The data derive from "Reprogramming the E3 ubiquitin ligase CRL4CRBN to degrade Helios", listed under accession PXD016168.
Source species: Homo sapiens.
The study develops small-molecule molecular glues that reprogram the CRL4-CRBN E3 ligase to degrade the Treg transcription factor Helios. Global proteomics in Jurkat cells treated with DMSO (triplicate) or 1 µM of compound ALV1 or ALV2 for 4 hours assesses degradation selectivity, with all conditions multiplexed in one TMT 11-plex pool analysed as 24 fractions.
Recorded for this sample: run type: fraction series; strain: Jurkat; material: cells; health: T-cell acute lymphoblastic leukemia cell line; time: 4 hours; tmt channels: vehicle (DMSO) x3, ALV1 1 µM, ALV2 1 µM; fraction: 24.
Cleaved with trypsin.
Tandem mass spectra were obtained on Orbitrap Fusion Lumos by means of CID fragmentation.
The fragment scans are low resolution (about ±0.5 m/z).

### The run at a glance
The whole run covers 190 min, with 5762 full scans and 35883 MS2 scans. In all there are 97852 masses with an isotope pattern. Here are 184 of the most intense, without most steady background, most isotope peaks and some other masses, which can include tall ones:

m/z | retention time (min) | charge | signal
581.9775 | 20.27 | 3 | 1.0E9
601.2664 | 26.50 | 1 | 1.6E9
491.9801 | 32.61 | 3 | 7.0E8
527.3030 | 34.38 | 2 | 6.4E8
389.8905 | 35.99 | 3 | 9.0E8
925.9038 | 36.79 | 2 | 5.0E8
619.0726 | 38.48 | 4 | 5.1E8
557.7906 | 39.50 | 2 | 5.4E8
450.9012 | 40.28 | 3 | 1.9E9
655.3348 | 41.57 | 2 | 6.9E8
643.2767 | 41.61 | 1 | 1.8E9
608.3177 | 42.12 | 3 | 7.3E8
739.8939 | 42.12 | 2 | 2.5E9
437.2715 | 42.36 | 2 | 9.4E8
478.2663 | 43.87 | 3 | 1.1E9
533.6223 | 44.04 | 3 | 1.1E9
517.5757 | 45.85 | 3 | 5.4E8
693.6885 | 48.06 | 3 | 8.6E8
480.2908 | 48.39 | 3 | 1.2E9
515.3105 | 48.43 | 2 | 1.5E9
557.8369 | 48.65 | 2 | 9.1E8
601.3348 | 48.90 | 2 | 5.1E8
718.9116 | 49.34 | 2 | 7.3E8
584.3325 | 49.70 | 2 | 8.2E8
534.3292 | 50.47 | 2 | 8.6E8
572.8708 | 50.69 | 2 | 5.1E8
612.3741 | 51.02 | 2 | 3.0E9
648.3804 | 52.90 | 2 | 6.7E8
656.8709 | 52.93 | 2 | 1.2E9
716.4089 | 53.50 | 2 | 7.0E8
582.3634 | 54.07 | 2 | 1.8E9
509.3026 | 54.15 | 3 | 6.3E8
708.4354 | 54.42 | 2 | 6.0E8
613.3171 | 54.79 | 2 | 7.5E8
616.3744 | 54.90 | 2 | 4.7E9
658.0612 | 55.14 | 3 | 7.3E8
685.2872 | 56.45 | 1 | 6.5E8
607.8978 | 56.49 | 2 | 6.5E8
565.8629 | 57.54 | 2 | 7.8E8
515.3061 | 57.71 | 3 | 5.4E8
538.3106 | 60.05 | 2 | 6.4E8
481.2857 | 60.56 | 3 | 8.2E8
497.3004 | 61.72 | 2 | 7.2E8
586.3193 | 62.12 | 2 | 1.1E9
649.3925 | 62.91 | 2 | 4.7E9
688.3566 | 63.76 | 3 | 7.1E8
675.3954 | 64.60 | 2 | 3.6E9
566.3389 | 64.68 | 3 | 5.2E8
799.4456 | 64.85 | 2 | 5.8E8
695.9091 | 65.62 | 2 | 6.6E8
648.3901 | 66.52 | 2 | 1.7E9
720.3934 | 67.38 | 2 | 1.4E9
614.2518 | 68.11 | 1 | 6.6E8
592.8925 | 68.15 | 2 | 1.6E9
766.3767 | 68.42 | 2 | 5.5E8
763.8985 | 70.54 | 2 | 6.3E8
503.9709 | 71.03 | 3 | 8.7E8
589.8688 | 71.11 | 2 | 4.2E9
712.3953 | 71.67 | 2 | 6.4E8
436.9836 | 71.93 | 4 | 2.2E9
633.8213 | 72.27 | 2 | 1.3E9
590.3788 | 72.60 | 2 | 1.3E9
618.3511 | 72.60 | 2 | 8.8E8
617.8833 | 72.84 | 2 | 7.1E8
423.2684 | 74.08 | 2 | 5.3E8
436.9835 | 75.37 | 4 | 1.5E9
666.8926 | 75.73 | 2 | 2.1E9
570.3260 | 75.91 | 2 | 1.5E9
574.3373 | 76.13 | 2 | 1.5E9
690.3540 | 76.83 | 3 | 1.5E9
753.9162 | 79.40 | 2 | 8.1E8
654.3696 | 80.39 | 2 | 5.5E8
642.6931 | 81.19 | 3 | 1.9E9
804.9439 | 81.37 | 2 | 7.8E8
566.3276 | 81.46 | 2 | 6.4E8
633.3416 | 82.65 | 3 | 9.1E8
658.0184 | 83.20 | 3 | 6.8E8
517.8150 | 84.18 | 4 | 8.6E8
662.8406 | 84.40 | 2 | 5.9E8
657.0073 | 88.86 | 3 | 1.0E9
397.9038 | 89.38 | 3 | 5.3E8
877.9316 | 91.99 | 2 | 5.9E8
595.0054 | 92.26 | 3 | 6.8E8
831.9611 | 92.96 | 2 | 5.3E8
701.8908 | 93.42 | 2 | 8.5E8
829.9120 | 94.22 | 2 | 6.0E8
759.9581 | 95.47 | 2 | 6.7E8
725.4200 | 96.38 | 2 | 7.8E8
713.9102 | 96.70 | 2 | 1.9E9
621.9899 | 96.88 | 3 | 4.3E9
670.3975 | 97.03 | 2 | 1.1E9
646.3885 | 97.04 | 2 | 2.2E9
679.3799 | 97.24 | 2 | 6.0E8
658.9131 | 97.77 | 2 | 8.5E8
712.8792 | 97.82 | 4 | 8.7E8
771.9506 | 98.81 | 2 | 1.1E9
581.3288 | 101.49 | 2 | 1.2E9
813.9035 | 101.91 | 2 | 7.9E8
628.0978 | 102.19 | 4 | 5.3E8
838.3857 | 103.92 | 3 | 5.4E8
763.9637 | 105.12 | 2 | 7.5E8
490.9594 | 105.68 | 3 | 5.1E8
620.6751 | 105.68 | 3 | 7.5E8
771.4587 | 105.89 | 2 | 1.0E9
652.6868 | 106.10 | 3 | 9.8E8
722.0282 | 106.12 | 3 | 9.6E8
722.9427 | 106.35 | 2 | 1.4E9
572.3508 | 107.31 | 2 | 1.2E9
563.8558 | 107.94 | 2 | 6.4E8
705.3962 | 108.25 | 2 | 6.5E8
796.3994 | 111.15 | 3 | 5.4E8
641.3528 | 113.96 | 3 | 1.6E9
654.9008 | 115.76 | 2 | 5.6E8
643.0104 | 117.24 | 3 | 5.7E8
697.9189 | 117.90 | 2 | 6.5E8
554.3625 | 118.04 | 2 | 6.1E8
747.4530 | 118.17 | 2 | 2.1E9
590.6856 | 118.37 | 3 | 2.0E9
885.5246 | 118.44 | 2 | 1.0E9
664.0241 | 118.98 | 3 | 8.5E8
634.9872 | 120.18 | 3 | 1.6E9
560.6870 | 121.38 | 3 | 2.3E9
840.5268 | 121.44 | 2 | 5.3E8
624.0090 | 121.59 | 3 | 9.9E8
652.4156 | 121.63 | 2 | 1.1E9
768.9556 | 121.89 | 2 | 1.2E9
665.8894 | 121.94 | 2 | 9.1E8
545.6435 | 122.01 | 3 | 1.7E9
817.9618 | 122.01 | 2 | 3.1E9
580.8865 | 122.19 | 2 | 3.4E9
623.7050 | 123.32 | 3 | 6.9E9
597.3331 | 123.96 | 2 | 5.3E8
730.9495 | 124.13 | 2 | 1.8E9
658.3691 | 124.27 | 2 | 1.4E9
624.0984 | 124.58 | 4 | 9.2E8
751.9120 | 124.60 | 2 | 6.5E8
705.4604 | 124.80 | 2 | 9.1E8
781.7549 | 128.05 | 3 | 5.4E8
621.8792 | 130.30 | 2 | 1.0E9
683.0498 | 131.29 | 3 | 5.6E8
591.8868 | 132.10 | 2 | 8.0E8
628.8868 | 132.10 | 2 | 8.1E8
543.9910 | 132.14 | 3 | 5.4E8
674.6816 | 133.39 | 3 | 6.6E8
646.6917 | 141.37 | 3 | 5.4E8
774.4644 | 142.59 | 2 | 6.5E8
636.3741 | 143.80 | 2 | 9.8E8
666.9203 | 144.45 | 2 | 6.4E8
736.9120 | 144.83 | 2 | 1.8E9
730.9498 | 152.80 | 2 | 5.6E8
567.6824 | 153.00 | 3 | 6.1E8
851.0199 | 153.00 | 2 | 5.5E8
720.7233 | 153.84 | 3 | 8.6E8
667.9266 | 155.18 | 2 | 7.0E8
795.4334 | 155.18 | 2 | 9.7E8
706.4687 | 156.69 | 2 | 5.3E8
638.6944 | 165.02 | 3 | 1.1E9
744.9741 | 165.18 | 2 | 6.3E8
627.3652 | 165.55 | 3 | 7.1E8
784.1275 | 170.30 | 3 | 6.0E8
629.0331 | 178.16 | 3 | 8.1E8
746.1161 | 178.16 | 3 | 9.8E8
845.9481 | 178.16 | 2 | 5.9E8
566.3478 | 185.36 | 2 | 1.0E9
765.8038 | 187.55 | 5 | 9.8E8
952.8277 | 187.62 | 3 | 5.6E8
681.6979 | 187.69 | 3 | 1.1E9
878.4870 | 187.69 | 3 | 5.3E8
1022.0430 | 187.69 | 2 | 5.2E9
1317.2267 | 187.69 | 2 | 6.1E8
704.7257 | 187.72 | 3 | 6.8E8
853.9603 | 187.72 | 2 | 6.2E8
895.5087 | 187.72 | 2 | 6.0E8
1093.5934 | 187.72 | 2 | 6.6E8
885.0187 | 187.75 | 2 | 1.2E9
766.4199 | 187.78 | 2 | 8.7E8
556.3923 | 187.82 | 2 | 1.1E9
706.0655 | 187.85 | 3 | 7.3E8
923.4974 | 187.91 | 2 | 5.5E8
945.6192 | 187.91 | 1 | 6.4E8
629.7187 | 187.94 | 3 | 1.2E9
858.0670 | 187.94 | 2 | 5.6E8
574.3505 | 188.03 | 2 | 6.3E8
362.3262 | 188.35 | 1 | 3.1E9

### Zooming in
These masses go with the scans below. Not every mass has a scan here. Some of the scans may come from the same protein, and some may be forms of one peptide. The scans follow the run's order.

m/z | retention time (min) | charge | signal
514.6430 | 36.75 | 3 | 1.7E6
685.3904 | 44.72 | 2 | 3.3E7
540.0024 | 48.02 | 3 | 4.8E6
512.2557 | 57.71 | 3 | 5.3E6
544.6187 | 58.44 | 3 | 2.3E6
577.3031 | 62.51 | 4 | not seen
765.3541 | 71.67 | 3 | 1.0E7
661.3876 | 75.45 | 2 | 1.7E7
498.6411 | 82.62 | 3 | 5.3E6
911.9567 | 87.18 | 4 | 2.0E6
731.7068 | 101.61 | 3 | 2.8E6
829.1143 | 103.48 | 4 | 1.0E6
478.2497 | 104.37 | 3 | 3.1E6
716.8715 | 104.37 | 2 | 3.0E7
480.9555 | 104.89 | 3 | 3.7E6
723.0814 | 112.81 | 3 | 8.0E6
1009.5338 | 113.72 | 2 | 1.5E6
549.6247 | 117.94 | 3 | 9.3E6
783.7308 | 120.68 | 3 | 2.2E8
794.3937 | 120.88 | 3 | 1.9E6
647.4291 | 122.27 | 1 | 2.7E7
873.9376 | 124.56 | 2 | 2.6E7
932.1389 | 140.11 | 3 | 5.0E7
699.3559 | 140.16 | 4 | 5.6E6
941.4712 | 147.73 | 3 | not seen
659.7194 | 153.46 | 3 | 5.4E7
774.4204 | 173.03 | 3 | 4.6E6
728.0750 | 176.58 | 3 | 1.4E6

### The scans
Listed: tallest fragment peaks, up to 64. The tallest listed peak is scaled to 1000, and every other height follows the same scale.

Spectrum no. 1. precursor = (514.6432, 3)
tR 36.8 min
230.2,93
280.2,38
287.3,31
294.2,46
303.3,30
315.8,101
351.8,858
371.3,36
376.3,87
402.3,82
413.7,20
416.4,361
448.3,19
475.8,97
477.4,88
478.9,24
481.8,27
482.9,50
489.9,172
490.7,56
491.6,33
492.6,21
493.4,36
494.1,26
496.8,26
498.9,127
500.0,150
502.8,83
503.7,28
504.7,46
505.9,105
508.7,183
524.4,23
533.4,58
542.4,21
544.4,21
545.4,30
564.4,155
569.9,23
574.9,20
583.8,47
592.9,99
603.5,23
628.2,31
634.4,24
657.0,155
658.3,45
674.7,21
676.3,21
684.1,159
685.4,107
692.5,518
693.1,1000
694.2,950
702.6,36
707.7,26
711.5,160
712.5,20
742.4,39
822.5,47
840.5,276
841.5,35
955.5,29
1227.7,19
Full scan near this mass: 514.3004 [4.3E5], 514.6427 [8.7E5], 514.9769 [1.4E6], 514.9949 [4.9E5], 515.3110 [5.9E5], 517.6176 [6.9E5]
Labelled peaks:
376.3 y1 +K[TMT6plex]
477.4 y2 +T
564.4 y3 +S
711.5 y4 +F
840.5 y5 +E
955.5 y6 +D
702.6 b2 +[TMT6plex]-K[TMT6plex]D
351.8 b2²⁺
416.4 b3²⁺ +E
489.9 b4²⁺ +F
533.4 b5²⁺ +S
583.8 b6²⁺ +T
822.5 y5-H2O
685.4 b2-NH3
524.4 b5-H2O²⁺
574.9 b6-H2O²⁺
508.7 precursor-H2O³⁺
712.5 y4 13C
841.5 y5 13C
Best candidate: [TMT6plex]-K[TMT6plex]DEFSTK[TMT6plex] 0.99

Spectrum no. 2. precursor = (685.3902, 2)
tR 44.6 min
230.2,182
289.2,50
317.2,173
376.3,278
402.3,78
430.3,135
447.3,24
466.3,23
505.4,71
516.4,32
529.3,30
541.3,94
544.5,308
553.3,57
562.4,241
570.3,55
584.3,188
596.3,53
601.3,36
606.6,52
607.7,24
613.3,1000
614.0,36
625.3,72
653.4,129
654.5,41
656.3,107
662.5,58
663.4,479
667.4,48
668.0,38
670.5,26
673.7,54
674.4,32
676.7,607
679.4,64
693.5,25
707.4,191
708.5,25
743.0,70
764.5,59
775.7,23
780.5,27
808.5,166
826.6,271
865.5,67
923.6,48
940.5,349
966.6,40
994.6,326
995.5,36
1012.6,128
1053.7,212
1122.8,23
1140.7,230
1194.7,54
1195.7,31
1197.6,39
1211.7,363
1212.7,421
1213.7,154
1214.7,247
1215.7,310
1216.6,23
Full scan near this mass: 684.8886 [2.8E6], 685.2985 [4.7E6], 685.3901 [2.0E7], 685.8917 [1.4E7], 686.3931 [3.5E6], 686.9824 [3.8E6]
Labelled peaks:
376.3 y1 +K[TMT6plex]
505.4 y2 +E
562.4 y3 +G
663.4 y4 +T
826.6 y5 +Y
940.5 y6 +N
1053.7 y7 +L
317.2 b1 +[TMT6plex]-S
430.3 b2 +L
544.5 b3 +N
707.4 b4 +Y
808.5 b5 +T
865.5 b6 +G
994.6 b7 +E
923.6 y6-NH3
289.2 a1
402.3 a2
516.4 a3
679.4 a4
780.5 a5
966.6 a7
676.7 precursor-H2O²⁺
708.5 b4 13C
995.5 b7 13C
Best candidate: [TMT6plex]-SLNYTGEK[TMT6plex] 0.99

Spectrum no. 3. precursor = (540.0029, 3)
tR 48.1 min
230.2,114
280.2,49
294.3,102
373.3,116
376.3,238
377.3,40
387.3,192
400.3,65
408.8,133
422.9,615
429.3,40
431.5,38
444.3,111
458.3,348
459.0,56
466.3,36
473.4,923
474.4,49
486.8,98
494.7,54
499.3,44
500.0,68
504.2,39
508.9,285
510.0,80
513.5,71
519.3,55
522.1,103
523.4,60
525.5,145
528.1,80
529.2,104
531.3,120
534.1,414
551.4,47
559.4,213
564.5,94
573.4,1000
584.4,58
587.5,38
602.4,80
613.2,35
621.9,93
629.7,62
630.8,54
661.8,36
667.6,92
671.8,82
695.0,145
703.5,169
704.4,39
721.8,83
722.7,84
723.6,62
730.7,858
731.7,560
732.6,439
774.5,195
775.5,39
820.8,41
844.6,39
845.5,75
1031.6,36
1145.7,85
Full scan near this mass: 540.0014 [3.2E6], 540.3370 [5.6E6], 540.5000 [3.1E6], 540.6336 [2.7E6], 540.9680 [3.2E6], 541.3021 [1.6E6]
Labelled peaks:
376.3 y1 +K[TMT6plex]
473.4 y2 +P
602.4 y3 +E
703.5 y4 +T
774.5 y5 +A
845.5 y6 +A
1031.6 y7 +W
587.5 b1 +[TMT6plex]-K[TMT6plex]
294.3 b1²⁺
387.3 b2²⁺ +W
844.6 b3 +A
422.9 b3²⁺
458.3 b4²⁺ +A
508.9 b5²⁺ +T
1145.7 b6 +E
573.4 b6²⁺
621.9 b7²⁺ +P
584.4 y3-H2O
500.0 b5-H2O²⁺
564.5 b6-H2O²⁺
559.4 a1
534.1 precursor-H2O³⁺
377.3 y1 13C
474.4 y2 13C
704.4 y4 13C
775.5 y5 13C
Best candidate: [TMT6plex]-K[TMT6plex]WAATEPK[TMT6plex] 0.99

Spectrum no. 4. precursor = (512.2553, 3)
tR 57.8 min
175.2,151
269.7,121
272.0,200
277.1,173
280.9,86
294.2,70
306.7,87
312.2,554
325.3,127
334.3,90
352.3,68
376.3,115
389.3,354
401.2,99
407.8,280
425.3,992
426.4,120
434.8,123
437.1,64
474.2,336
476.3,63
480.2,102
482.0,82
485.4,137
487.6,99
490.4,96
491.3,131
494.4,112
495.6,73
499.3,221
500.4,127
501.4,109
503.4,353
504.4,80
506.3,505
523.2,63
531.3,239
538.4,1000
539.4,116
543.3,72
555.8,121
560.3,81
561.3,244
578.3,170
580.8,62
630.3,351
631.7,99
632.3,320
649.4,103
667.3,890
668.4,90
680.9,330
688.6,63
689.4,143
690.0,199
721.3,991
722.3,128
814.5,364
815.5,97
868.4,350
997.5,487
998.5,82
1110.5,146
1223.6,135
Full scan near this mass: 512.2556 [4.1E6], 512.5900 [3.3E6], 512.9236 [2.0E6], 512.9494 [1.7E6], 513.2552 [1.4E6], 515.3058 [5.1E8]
Labelled peaks:
175.2 y1 +R
312.2 y2 +H
425.3 y3 +L
538.4 y4 +L
269.7 y4²⁺
667.3 y5 +E
334.3 y5²⁺
814.5 y6 +F
407.8 y6²⁺
531.3 y8²⁺ +SC[Carbamidomethyl]
474.2 b2 +[TMT6plex]-ED
561.3 b3 +S
721.3 b4 +C[Carbamidomethyl]
868.4 b5 +F
434.8 b5²⁺
997.5 b6 +E
499.3 b6²⁺
1110.5 b7 +L
555.8 b7²⁺
1223.6 b8 +L
680.9 b9²⁺ +H
294.2 y2-H2O
649.4 y5-H2O
543.3 b3-H2O
490.4 b6-H2O²⁺
506.3 precursor-H2O³⁺
426.4 y3 13C
539.4 y4 13C
668.4 y5 13C
722.3 b4 13C
815.5 y6 13C
998.5 b6 13C
Best candidate: [TMT6plex]-EDSC[Carbamidomethyl]FELLHR 0.99

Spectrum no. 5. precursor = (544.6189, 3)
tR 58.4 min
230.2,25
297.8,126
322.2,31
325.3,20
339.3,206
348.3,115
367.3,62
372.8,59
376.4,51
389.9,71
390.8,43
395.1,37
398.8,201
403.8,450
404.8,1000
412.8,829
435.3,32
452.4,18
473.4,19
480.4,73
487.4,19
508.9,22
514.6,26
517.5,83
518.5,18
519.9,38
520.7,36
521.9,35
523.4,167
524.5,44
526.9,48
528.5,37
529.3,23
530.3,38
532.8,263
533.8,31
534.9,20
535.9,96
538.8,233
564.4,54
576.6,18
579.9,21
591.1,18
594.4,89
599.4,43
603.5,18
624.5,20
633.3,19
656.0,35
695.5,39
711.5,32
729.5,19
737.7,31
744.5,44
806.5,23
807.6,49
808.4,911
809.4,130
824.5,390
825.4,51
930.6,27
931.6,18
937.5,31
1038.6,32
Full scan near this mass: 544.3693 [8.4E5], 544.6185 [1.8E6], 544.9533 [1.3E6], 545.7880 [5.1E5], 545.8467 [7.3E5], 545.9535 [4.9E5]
Labelled peaks:
322.2 y2 +FR
435.3 y3 +I
564.4 y4 +E
711.5 y5 +M[Oxidation]
808.4 y6 +P
404.8 y6²⁺
937.5 y7 +E
1038.6 y8 +T
519.9 y8²⁺
367.3 b1 +[TMT6plex]-H
480.4 b2 +L
594.4 b3 +N
297.8 b3²⁺
695.5 b4 +T
348.3 b4²⁺
824.5 b5 +E
412.8 b5²⁺
599.4 b8²⁺ +PM[Oxidation]E
656.0 b9²⁺ +I
806.5 b5-H2O
403.8 b5-H2O²⁺
339.3 a1
538.8 precursor-H2O³⁺
809.4 y6 13C
825.4 b5 13C
Best candidate: [TMT6plex]-HLNTEPM[Oxidation]EIFR 0.99

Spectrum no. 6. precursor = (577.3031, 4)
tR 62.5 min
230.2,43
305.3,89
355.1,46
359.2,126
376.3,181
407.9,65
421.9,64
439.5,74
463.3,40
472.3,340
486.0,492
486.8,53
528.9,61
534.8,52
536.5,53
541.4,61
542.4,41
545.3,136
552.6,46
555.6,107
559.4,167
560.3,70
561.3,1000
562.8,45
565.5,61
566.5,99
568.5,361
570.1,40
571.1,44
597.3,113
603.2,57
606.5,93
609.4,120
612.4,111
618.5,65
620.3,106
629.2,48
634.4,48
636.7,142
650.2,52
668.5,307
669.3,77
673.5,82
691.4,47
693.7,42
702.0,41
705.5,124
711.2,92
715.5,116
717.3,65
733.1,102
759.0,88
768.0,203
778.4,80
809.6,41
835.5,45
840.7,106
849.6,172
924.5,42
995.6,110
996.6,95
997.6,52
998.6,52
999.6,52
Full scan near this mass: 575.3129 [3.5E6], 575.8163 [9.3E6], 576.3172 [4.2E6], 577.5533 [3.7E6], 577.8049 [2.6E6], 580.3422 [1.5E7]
Labelled peaks:
359.2 y3 +SPR
472.3 y4 +L
609.4 y5 +H
305.3 y5²⁺
618.5 y10²⁺
733.1 y12²⁺ +TQ
634.4 b3 +[TMT6plex]-YLQ
705.5 b4 +A
711.2 b10²⁺
768.0 b11²⁺ +N
849.6 b12²⁺ +Y
620.3 b9-H2O²⁺
759.0 b11-H2O²⁺
840.7 b12-H2O²⁺
606.5 a3 or b13-H2O³⁺
Best candidate: [TMT6plex]-YLQAHTQSVYNYHLSPR 0.98

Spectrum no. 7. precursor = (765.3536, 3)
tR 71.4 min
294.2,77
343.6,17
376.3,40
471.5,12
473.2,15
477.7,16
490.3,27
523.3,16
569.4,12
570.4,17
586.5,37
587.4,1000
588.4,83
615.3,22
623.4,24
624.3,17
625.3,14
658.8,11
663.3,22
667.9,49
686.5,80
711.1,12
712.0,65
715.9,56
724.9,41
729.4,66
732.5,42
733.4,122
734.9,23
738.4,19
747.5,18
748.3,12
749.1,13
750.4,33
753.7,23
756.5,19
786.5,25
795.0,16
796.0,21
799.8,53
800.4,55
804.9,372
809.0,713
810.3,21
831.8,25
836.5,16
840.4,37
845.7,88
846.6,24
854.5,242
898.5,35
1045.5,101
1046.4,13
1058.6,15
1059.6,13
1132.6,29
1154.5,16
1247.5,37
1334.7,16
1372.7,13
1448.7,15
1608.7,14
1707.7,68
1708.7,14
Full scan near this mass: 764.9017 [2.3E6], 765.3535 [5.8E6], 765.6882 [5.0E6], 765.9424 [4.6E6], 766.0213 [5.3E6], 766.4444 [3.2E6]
Labelled peaks:
376.3 y1 +K[TMT6plex]
490.3 y2 +N
587.4 y3 +P
294.2 y3²⁺
686.5 y4 +V
623.4 b3 +[TMT6plex]-YTE
738.4 b4 +D
898.5 b5 +C[Carbamidomethyl]
1045.5 b6 +F
1132.6 b7 +S
1247.5 b8 +D
1334.7 b9 +S
667.9 b9²⁺
1448.7 b10 +N
724.9 b10²⁺
1608.7 b11 +C[Carbamidomethyl]
804.9 b11²⁺
1707.7 b12 +V
854.5 b12²⁺
615.3 b8-H2O²⁺
715.9 b10-H2O²⁺
796.0 b11-H2O²⁺
845.7 b12-H2O²⁺
588.4 y3 13C
1046.4 b6 13C
1708.7 b12 13C
Best candidate: [TMT6plex]-YTEDC[Carbamidomethyl]FSDSNC[Carbamidomethyl]VPNK[TMT6plex] 0.99

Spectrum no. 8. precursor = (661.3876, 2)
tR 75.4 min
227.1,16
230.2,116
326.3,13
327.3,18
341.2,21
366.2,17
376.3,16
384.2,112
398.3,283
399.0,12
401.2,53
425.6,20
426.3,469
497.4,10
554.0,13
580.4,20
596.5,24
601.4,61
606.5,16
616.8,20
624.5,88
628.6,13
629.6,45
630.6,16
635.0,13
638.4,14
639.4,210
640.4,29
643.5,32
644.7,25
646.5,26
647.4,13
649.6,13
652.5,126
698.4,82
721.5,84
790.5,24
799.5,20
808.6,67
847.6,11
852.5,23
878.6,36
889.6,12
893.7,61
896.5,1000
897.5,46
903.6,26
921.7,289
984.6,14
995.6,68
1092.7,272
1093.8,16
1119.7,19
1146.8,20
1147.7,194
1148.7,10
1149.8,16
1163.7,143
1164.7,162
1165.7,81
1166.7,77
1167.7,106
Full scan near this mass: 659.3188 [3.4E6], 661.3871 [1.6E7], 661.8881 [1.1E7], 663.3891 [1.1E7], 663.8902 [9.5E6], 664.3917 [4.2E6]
Labelled peaks:
401.2 y3 +PER
601.4 y5 +SL
698.4 y6 +P
896.5 y8 +PT
995.6 y9 +V
426.3 b2 +[TMT6plex]-PV
624.5 b4 +PT
721.5 b5 +P
808.6 b6 +S
921.7 b7 +L
1147.7 b9 +PE
384.2 y3-NH3
878.6 y8-H2O
790.5 b6-H2O
903.6 b7-H2O
398.3 a2
596.5 a4
893.7 a7
652.5 precursor-H2O²⁺
897.5 y8 13C
1148.7 b9 13C
Best candidate: [TMT6plex]-PVPTPSLPER 0.99

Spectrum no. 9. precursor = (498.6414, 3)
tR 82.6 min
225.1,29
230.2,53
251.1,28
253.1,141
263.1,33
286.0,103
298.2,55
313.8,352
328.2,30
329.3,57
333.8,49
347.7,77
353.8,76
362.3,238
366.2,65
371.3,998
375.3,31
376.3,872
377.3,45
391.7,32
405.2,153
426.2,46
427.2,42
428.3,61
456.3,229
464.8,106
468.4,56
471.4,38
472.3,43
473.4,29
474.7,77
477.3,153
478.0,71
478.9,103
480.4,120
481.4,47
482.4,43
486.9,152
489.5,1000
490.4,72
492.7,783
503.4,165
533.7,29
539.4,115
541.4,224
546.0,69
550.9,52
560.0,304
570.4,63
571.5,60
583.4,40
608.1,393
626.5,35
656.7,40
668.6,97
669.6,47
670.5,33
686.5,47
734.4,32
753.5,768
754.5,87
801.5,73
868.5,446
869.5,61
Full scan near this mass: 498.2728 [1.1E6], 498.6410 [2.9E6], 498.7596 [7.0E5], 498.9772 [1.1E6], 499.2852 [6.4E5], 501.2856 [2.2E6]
Labelled peaks:
376.3 y1 +K[TMT6plex]
489.5 y2 +L
626.5 y3 +H
313.8 y3²⁺
371.3 y4²⁺ +D
477.3 y6²⁺ +PD
583.4 y8²⁺ +VL
329.3 b1 +[TMT6plex]-V
428.3 b2 +V
541.4 b3 +L
753.5 b5 +PD
868.5 b6 +D
503.4 b7²⁺ +H
560.0 b8²⁺ +L
471.4 y2-H2O
472.3 y2-NH3
362.3 y4-H2O²⁺
492.7 precursor-H2O³⁺
490.4 y2 13C
754.5 b5 13C
869.5 b6 13C
Best candidate: [TMT6plex]-VVLPDDHLK[TMT6plex] 0.99

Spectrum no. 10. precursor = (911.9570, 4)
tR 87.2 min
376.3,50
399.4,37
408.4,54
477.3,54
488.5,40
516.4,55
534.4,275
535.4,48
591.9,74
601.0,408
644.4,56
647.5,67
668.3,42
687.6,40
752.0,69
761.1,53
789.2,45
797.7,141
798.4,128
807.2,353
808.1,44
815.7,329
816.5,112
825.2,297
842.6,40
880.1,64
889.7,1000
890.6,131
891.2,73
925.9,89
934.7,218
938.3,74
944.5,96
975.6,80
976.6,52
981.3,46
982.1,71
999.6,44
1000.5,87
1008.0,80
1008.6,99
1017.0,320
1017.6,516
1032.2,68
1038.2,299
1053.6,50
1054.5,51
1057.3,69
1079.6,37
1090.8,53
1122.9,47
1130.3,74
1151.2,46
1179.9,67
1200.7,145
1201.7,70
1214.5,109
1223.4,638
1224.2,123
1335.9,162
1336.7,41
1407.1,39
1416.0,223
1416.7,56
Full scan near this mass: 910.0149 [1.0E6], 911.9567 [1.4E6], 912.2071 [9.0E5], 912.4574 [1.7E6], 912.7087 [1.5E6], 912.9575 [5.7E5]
Labelled peaks:
376.3 y1 +K[TMT6plex]
477.3 y2 +T
534.4 y3 +G
647.5 y4 +L
815.7 y6 +PA
408.4 y6²⁺
975.6 y7 +C[Carbamidomethyl]
488.5 y7²⁺
1200.7 y10 +PGA
807.2 y16²⁺
842.6 y17²⁺ +A
934.7 y19²⁺ +PS
687.6 b12²⁺
761.1 b13²⁺ +F
889.7 b16²⁺ +GAE
1017.0 b19²⁺ +PSA
1151.2 b23²⁺
1335.9 b28²⁺
1416.0 b29²⁺ +C[Carbamidomethyl]
516.4 y3-H2O
798.4 y6-NH3
1008.0 b19-H2O²⁺
825.2 b15²⁺ or b6
925.9 y19-H2O²⁺ or y19-NH3²⁺
1223.4 b25²⁺ or y25²⁺
535.4 y3 13C
816.5 y6 13C
976.6 y7 13C
1201.7 y10 13C
Best candidate: [TMT6plex]-AATQSHSISSSSFGAEPSAPGGGGSPGAC[Carbamidomethyl]PALGTK[TMT6plex] 0.99

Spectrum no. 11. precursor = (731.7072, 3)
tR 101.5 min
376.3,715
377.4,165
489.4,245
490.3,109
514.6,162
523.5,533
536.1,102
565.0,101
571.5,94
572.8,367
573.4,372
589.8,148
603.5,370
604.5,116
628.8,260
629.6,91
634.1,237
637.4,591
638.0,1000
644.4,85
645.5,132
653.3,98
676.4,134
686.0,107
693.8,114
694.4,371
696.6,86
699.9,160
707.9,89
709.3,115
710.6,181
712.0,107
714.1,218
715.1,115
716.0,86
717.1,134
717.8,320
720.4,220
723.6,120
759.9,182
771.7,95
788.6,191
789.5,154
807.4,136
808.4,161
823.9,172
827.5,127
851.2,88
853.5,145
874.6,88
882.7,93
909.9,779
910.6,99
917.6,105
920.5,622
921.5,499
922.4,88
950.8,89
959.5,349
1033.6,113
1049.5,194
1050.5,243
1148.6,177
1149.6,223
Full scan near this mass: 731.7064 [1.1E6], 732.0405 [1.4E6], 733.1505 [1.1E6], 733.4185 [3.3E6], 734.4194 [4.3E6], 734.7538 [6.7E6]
Labelled peaks:
376.3 y1 +K[TMT6plex]
489.4 y2 +L
603.5 y3 +N
788.6 y5 +GQ
917.6 y6 +E
523.5 y7²⁺ +Q
572.8 y8²⁺ +V
637.4 y9²⁺ +E
910.6 y14²⁺
676.4 b6
807.4 b7 +M
920.5 b8 +I
1049.5 b9 +E
1148.6 b10 +V
909.9 b16²⁺
377.4 y1 13C
490.3 y2 13C
604.5 y3 13C
Best candidate: FEPSSQMIEVQEGQNLK[TMT6plex] 0.99

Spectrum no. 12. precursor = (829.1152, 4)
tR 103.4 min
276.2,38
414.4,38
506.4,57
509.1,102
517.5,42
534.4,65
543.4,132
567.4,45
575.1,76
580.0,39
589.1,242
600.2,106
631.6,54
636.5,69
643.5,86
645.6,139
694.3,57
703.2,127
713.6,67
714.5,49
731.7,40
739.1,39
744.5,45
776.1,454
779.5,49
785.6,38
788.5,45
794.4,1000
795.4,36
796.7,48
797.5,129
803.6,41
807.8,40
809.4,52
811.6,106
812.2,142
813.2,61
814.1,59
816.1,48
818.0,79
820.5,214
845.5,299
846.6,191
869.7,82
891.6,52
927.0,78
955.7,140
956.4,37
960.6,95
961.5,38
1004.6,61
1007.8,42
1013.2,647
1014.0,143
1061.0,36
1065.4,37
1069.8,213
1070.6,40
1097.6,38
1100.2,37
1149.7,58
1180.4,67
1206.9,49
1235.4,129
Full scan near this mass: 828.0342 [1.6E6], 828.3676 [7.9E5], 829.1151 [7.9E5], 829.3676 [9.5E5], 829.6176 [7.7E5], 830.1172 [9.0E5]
Labelled peaks:
276.2 y2 +TR
534.4 y4 +EE
960.6 y8
1097.6 y9 +H
812.2 y13²⁺
869.7 y14²⁺ +D
955.7 y16²⁺ +GD
1013.2 y17²⁺ +N[Deamidated]
1069.8 y18²⁺ +I
1149.7 y19²⁺ +C[Carbamidomethyl]
506.4 b2 +[TMT6plex]-LY
643.5 b3 +H
744.5 b4 +T
509.1 b7²⁺ +TGN
589.1 b8²⁺ +C[Carbamidomethyl]
645.6 b9²⁺ +I
703.2 b10²⁺ +N[Deamidated]
1065.4 b16²⁺
845.5 y7 or b5
1235.4 b19²⁺ or y21²⁺
961.5 y8 13C
Best candidate: [TMT6plex]-LYHTTGNC[Carbamidomethyl]IN[Deamidated]GDDC[Carbamidomethyl]MFSHDPLTEETR 0.75 or [TMT6plex]-LYHTTGN[Deamidated]C[Carbamidomethyl]INGDDC[Carbamidomethyl]MFSHDPLTEETR 0.15
The doubt is over which residue is modified.

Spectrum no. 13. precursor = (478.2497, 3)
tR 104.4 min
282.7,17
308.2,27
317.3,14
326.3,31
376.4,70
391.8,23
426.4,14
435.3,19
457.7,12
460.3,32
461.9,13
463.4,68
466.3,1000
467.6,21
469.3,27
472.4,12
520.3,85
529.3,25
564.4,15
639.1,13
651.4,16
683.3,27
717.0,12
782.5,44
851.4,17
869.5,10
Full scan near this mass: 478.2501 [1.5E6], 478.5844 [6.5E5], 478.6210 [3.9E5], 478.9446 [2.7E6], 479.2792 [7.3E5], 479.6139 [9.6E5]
Labelled peaks:
376.4 y1 +K[TMT6plex]
463.4 y2 +S
326.3 y4²⁺ +ST
308.2 b2 +FC[Carbamidomethyl]
683.3 b5 +FEV
782.5 b6 +V
391.8 b6²⁺
869.5 b7 +S
529.3 b9²⁺ +TS
520.3 b9-H2O²⁺
Best candidate: FC[Carbamidomethyl]FEVVSTSK[TMT6plex] 0.99

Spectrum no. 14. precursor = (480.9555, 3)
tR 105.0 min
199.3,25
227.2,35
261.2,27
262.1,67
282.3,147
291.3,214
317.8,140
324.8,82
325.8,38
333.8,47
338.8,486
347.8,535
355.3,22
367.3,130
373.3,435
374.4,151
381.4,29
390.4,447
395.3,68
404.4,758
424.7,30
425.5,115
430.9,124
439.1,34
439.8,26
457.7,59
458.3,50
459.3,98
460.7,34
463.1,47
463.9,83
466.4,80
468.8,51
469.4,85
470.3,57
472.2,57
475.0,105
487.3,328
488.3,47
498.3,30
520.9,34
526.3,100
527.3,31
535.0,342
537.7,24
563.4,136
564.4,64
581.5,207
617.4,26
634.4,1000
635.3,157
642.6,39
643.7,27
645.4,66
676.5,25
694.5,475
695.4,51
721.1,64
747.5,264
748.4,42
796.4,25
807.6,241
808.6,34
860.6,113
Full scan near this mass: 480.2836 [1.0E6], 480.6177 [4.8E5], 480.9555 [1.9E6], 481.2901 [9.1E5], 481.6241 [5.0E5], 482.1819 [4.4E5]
Labelled peaks:
373.3 y3 +PTR
487.3 y4 +N
634.4 y5 +F
317.8 y5²⁺
747.5 y6 +I
860.6 y7 +L
430.9 y7²⁺
367.3 b1 +[TMT6plex]-H
581.5 b3 +IT
291.3 b3²⁺
694.5 b4 +L
347.8 b4²⁺
807.6 b5 +I
404.4 b5²⁺
535.0 b7²⁺ +FN
355.3 y3-H2O
563.4 b3-H2O
676.5 b4-H2O
475.0 precursor-H2O³⁺
488.3 y4 13C
564.4 b3-H2O 13C
635.3 y5 13C
695.4 b4 13C
748.4 y6 13C
808.6 b5 13C
Best candidate: [TMT6plex]-HITLIFNPTR 0.99

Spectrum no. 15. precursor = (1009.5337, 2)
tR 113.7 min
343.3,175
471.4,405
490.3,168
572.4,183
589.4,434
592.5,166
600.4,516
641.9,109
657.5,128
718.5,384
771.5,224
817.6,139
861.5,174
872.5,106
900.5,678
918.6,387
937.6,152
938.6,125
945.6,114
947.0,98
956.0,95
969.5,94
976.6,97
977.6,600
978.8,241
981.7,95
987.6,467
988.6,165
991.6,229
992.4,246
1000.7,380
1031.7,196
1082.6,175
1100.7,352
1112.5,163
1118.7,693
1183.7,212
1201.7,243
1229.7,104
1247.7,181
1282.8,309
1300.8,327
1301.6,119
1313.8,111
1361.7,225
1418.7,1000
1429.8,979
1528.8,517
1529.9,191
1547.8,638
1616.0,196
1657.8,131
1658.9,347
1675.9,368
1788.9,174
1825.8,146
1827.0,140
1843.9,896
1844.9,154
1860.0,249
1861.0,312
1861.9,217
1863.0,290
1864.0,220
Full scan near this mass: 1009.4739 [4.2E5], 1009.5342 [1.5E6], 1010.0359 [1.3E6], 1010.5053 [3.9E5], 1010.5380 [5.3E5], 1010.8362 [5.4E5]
Labelled peaks:
490.3 y4
589.4 y5 +V
718.5 y6 +E
817.6 y7 +V
918.6 y8 +T
1031.7 y9 +L
1118.7 y10 +S
1247.7 y11 +E
1361.7 y12 +N
1418.7 y13 +G
1547.8 y14 +E
1675.9 y15 +Q
343.3 b1 +[TMT6plex]-L
471.4 b2 +Q
600.4 b3 +E
657.5 b4 +G
771.5 b5 +N
900.5 b6 +E
987.6 b7 +S
1100.7 b8 +L
1201.7 b9 +T
1300.8 b10 +V
1429.8 b11 +E
1528.8 b12 +V
1616.0 b13 +S
1843.9 b15 +ID
1229.7 y11-H2O
1657.8 y15-H2O
1658.9 y15-NH3
969.5 b7-H2O
1082.6 b8-H2O
1183.7 b9-H2O
1282.8 b10-H2O
572.4 a3
872.5 a6
1000.7 precursor-H2O²⁺
988.6 b7 13C
1301.6 b10 13C
1529.9 b12 13C
1844.9 b15 13C
Best candidate: [TMT6plex]-LQEGNESLTVEVSIDR 0.99

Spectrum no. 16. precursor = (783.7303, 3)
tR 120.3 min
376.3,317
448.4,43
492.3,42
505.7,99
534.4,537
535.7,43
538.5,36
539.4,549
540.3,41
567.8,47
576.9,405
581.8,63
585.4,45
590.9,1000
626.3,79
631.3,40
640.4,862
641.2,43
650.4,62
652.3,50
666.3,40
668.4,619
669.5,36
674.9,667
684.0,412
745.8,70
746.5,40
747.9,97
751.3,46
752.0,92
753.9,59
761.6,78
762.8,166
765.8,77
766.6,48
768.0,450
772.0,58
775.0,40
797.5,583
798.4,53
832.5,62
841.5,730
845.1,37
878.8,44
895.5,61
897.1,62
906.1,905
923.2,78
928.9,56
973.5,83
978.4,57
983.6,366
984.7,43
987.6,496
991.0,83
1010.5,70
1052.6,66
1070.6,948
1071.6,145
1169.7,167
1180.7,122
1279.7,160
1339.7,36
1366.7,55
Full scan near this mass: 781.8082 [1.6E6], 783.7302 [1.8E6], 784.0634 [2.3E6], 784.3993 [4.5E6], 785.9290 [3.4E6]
Labelled peaks:
376.3 y1 +K[TMT6plex]
539.4 y2 +Y
668.4 y3 +E
797.5 y4 +E
983.6 y5 +W
492.3 y5²⁺
1070.6 y6 +S
1169.7 y7 +V
585.4 y7²⁺
1339.7 y9 +GL
652.3 b4
895.5 b6 +NE
448.4 b6²⁺
1010.5 b7 +D
505.7 b7²⁺
534.4 b8²⁺ +G
1180.7 b9 +L
590.9 b9²⁺
1279.7 b10 +V
640.4 b10²⁺
1366.7 b11 +S
684.0 b11²⁺
841.5 b13²⁺ +WE
987.6 b15²⁺ +EY
650.4 y3-H2O
1052.6 y6-H2O
581.8 b9-H2O²⁺
674.9 b11-H2O²⁺
768.0 b12-H2O²⁺
832.5 b13-H2O²⁺
906.1 b14²⁺ or y13²⁺
540.3 y2 13C
669.5 y3 13C
798.4 y4 13C
984.7 y5 13C
1071.6 y6 13C
Best candidate: [TMT6plex]-GHDLNEDGLVSWEEYK[TMT6plex] 0.99

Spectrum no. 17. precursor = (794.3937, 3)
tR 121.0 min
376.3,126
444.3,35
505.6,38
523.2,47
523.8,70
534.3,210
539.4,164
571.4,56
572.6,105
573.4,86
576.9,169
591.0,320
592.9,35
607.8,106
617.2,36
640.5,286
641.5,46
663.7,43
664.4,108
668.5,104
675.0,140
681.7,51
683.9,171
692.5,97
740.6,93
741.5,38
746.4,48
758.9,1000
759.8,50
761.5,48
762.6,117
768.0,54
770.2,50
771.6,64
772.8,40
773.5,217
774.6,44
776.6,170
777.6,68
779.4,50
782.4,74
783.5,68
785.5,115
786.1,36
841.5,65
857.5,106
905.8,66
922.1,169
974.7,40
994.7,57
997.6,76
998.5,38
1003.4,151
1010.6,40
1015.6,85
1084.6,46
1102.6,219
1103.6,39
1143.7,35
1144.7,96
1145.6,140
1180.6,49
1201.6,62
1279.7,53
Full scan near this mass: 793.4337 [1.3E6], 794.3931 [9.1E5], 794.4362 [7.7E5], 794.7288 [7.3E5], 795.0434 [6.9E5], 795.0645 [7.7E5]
Labelled peaks: no ion series assigned
Best candidate: no reliable match

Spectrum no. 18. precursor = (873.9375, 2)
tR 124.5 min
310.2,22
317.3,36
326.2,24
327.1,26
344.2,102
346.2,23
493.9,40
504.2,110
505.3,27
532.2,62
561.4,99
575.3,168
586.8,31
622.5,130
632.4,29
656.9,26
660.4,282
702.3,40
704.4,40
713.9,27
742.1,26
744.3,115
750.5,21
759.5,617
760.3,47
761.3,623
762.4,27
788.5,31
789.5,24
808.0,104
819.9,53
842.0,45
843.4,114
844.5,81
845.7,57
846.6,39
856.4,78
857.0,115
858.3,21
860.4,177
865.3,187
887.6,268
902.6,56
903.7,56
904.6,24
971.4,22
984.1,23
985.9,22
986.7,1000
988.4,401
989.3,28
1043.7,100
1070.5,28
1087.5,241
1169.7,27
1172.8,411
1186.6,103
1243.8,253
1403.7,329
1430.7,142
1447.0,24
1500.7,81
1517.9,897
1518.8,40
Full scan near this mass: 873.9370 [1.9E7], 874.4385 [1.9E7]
Labelled peaks:
344.2 y3 +NPN
504.2 y4 +C[Carbamidomethyl]
575.3 y5 +A
704.4 y6 +E
761.3 y7 +G
860.4 y8 +V
988.4 y9 +Q
1087.5 y10 +V
1186.6 y11 +V
1430.7 y13 +PF
317.3 b1 +[TMT6plex]-S
561.4 b3 +PF
660.4 b4 +V
759.5 b5 +V
887.6 b6 +Q
986.7 b7 +V
1043.7 b8 +G
1172.8 b9 +E
1243.8 b10 +A
1403.7 b11 +C[Carbamidomethyl]
1517.9 b12 +N
326.2 y3-H2O
744.3 y7-NH3
843.4 y8-NH3
971.4 y9-NH3
1070.5 y10-NH3
1169.7 y11-NH3
1500.7 b12-NH3
632.4 a4
505.3 y4 13C
760.3 b5 13C
762.4 y7 13C
989.3 y9 13C
1518.8 b12 13C
Best candidate: [TMT6plex]-SPFVVQVGEAC[Carbamidomethyl]NPN 0.99

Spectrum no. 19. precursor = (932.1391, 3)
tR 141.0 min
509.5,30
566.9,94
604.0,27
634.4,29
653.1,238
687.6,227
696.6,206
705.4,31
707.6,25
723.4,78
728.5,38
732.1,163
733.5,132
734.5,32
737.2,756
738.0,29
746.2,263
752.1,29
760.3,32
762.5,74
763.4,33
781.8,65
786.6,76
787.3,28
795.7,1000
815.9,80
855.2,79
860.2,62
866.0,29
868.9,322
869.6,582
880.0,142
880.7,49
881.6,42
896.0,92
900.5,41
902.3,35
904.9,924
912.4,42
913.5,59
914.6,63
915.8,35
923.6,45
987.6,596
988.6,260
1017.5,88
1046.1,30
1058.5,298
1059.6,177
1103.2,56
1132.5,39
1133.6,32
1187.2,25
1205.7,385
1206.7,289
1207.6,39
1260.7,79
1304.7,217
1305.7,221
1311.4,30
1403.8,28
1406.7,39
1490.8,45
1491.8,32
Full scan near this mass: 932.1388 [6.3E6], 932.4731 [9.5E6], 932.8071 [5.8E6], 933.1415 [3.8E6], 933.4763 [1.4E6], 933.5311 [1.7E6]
Labelled peaks:
705.4 y6
762.5 y7 +G
987.6 y10 +GPA
1058.5 y11 +A
1205.7 y12 +F
1403.8 y14 +VV
634.4 b3 +[TMT6plex]-QYL
733.5 b4 +V
509.5 b6²⁺ +FH
1132.5 b7 +D
566.9 b7²⁺
696.6 b10²⁺ +GDS
795.7 b12²⁺ +VV
868.9 b13²⁺ +F
904.9 b14²⁺ +A
912.4 y9-H2O
913.5 y9-NH3
653.1 y13²⁺ or b9²⁺
737.2 y15-H2O²⁺ or b11-H2O²⁺
746.2 y15²⁺ or b11²⁺
1017.5 b6 or b17²⁺
1304.7 b9 or y13
734.5 b4 13C
763.4 y7 13C
988.6 y10 13C
1059.6 y11 13C
1133.6 b7 13C
1206.7 y12 13C
Best candidate: [TMT6plex]-QYLVFHDGDSVVFAGPAGNSVETR 0.99

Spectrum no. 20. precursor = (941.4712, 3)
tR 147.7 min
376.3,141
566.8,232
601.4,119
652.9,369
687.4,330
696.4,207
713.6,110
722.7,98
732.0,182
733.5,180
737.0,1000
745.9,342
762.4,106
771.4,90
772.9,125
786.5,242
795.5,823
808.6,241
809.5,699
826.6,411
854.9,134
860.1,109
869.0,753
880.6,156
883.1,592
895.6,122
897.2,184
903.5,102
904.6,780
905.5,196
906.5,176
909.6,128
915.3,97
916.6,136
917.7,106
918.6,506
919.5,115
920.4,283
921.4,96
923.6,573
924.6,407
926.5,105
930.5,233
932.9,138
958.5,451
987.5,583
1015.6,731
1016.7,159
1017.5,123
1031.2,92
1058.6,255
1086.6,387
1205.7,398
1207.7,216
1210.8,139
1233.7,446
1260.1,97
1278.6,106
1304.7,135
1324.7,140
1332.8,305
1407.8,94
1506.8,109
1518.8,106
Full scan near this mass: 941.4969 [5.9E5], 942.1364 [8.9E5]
Labelled peaks: no ion series assigned
Best candidate: no reliable match

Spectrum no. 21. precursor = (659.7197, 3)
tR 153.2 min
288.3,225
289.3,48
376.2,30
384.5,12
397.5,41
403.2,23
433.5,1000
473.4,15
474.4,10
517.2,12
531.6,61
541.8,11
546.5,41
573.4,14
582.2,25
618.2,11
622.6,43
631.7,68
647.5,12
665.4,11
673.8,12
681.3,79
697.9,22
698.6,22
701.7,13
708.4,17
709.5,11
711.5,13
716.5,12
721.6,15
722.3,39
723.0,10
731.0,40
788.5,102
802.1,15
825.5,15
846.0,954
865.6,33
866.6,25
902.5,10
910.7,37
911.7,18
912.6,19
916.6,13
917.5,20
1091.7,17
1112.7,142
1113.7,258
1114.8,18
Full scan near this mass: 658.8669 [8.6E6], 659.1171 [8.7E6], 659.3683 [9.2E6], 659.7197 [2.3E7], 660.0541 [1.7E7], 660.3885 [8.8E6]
Labelled peaks:
288.3 y2 +LR
403.2 y3 +D
1112.7 y10
865.6 b3 +[TMT6plex]-YK[TMT6plex]D
433.5 b3²⁺
531.6 b5²⁺ +PV
582.2 b6²⁺ +T
631.7 b7²⁺ +V
681.3 b8²⁺ +V
788.5 b10²⁺ +VD
846.0 b11²⁺ +D
622.6 b7-H2O²⁺
Best candidate: [TMT6plex]-YK[TMT6plex]DPVTVVVDDLR 0.99

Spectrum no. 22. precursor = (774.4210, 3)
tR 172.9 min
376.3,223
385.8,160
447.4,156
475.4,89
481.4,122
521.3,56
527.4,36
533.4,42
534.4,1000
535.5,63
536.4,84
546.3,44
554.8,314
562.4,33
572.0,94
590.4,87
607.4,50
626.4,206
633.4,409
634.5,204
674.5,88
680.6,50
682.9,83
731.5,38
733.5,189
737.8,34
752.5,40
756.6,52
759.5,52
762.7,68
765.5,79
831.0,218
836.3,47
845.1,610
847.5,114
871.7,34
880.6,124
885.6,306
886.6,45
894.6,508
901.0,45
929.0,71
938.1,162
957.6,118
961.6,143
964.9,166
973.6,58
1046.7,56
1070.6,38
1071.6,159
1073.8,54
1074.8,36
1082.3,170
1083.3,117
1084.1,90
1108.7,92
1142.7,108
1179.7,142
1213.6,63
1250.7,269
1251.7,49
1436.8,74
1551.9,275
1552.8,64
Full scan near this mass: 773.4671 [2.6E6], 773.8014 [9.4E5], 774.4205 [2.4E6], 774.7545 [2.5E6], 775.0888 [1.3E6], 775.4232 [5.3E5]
Labelled peaks:
376.3 y1 +K[TMT6plex]
447.4 y2 +A
534.4 y3 +S
633.4 y4 +V
385.8 y5²⁺ +H
885.6 y6 +D
1071.6 y7 +W
536.4 y7²⁺
1142.7 y8 +A
572.0 y8²⁺
1213.6 y9 +A
607.4 y9²⁺
901.0 y14²⁺
521.3 b3 +[TMT6plex]-YGA
733.5 b5 +LV
847.5 b6 +N
961.6 b7 +N
481.4 b7²⁺
1108.7 b8 +F
554.8 b8²⁺
1179.7 b9 +A
590.4 b9²⁺
1250.7 b10 +A
1436.8 b11 +W
1551.9 b12 +D
894.6 b14²⁺ +HV
938.1 b15²⁺ +S
973.6 b16²⁺ +A
752.5 y5-H2O
929.0 b15-H2O²⁺
535.5 y3 13C
886.6 y6 13C
1251.7 b10 13C
1552.8 b12 13C
Best candidate: [TMT6plex]-YGALVNNFAAWDHVSAK[TMT6plex] 0.99

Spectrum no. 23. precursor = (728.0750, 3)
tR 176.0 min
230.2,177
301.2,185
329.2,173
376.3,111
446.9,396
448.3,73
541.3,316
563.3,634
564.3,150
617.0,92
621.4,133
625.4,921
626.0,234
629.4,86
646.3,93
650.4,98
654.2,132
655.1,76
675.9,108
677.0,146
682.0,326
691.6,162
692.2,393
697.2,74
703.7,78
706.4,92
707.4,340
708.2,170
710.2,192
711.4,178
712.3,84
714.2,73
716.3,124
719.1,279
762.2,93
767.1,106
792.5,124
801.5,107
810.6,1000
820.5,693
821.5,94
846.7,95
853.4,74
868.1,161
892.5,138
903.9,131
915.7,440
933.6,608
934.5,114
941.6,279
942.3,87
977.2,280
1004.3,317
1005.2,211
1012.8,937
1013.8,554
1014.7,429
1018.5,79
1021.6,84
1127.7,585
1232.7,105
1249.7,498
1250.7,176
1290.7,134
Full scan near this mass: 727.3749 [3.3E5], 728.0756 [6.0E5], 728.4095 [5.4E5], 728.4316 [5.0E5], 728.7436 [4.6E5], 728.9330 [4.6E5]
Labelled peaks: no ion series assigned
Best candidate: unassigned

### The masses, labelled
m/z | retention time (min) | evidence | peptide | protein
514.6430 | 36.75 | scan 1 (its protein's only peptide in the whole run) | [TMT6plex]-K[TMT6plex]DEFSTK[TMT6plex] | FBXO31 (rests on one peptide)
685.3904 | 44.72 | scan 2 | [TMT6plex]-SLNYTGEK[TMT6plex] | FANCI
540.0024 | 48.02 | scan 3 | [TMT6plex]-K[TMT6plex]WAATEPK[TMT6plex] | NSUN4
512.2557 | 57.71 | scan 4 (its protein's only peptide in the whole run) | [TMT6plex]-EDSC[Carbamidomethyl]FELLHR | ASB8 (rests on one peptide)
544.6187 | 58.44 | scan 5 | [TMT6plex]-HLNTEPM[Oxidation]EIFR | STAT2
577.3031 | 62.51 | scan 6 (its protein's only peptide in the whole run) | [TMT6plex]-YLQAHTQSVYNYHLSPR | ERF (rests on one peptide)
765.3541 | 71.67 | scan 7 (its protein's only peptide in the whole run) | [TMT6plex]-YTEDC[Carbamidomethyl]FSDSNC[Carbamidomethyl]VPNK[TMT6plex] | ZNF644 (rests on one peptide)
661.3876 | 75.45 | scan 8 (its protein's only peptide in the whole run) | [TMT6plex]-PVPTPSLPER | MRPS35 (rests on one peptide)
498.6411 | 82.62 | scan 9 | [TMT6plex]-VVLPDDHLK[TMT6plex] | RTN3
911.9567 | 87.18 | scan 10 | [TMT6plex]-AATQSHSISSSSFGAEPSAPGGGGSPGAC[Carbamidomethyl]PALGTK[TMT6plex] | RTN3
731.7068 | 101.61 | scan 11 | FEPSSQMIEVQEGQNLK[TMT6plex] | NOMO1 (or a close relative)
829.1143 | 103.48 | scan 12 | [TMT6plex]-LYHTTGNC[Carbamidomethyl]IN[Deamidated]GDDC[Carbamidomethyl]MFSHDPLTEETR (site uncertain) | ZC3H4
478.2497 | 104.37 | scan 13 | FC[Carbamidomethyl]FEVVSTSK[TMT6plex] | ACAP1
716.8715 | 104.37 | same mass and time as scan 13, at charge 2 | FC[Carbamidomethyl]FEVVSTSK[TMT6plex] | ACAP1
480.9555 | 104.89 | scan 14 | [TMT6plex]-HITLIFNPTR | NOMO1 (or a close relative)
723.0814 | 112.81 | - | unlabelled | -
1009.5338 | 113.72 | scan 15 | [TMT6plex]-LQEGNESLTVEVSIDR | STAT2
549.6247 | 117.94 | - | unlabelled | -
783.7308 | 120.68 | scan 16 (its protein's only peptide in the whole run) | [TMT6plex]-GHDLNEDGLVSWEEYK[TMT6plex] | CALU (rests on one peptide)
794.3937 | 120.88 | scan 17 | unlabelled | -
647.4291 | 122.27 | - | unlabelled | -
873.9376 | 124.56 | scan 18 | [TMT6plex]-SPFVVQVGEAC[Carbamidomethyl]NPN | FLNB
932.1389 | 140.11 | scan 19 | [TMT6plex]-QYLVFHDGDSVVFAGPAGNSVETR | APEH
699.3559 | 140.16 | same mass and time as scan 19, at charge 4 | [TMT6plex]-QYLVFHDGDSVVFAGPAGNSVETR | APEH
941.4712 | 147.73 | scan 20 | unlabelled | -
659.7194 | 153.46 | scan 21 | [TMT6plex]-YK[TMT6plex]DPVTVVVDDLR | ACAP1
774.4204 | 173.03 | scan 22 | [TMT6plex]-YGALVNNFAAWDHVSAK[TMT6plex] | NSUN4
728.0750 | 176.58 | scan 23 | unlabelled | -

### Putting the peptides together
- Scans 3 and 22: 2 peptides of 5-cytosine rRNA methyltransferase NSUN4 (NSUN4, Q96CB9). These scans cover residues 30-37 and 73-89 of its 384 residues.
- Scans 5 and 15: 2 peptides of Signal transducer and activator of transcription 2 (STAT2, P52630). These scans cover residues 350-365 and 797-807 of its 851 residues.
- Scans 9 and 10: 2 peptides of Reticulon-3 (RTN3, O95197). These scans cover residues 6-40 and 470-478 of its 1032 residues.
- Scans 11 and 14: 2 peptides of BOS complex subunit NOMO1 (NOMO1, Q15155). These scans cover residues 935-951 and 1140-1149 of its 1222 residues. Each could also come from a close relative.
- Scans 13 and 21: 2 peptides of Arf-GAP with coiled-coil, ANK repeat and PH domain-containing protein 1 (ACAP1, Q15027). These scans cover residues 301-313 and 327-336 of its 740 residues.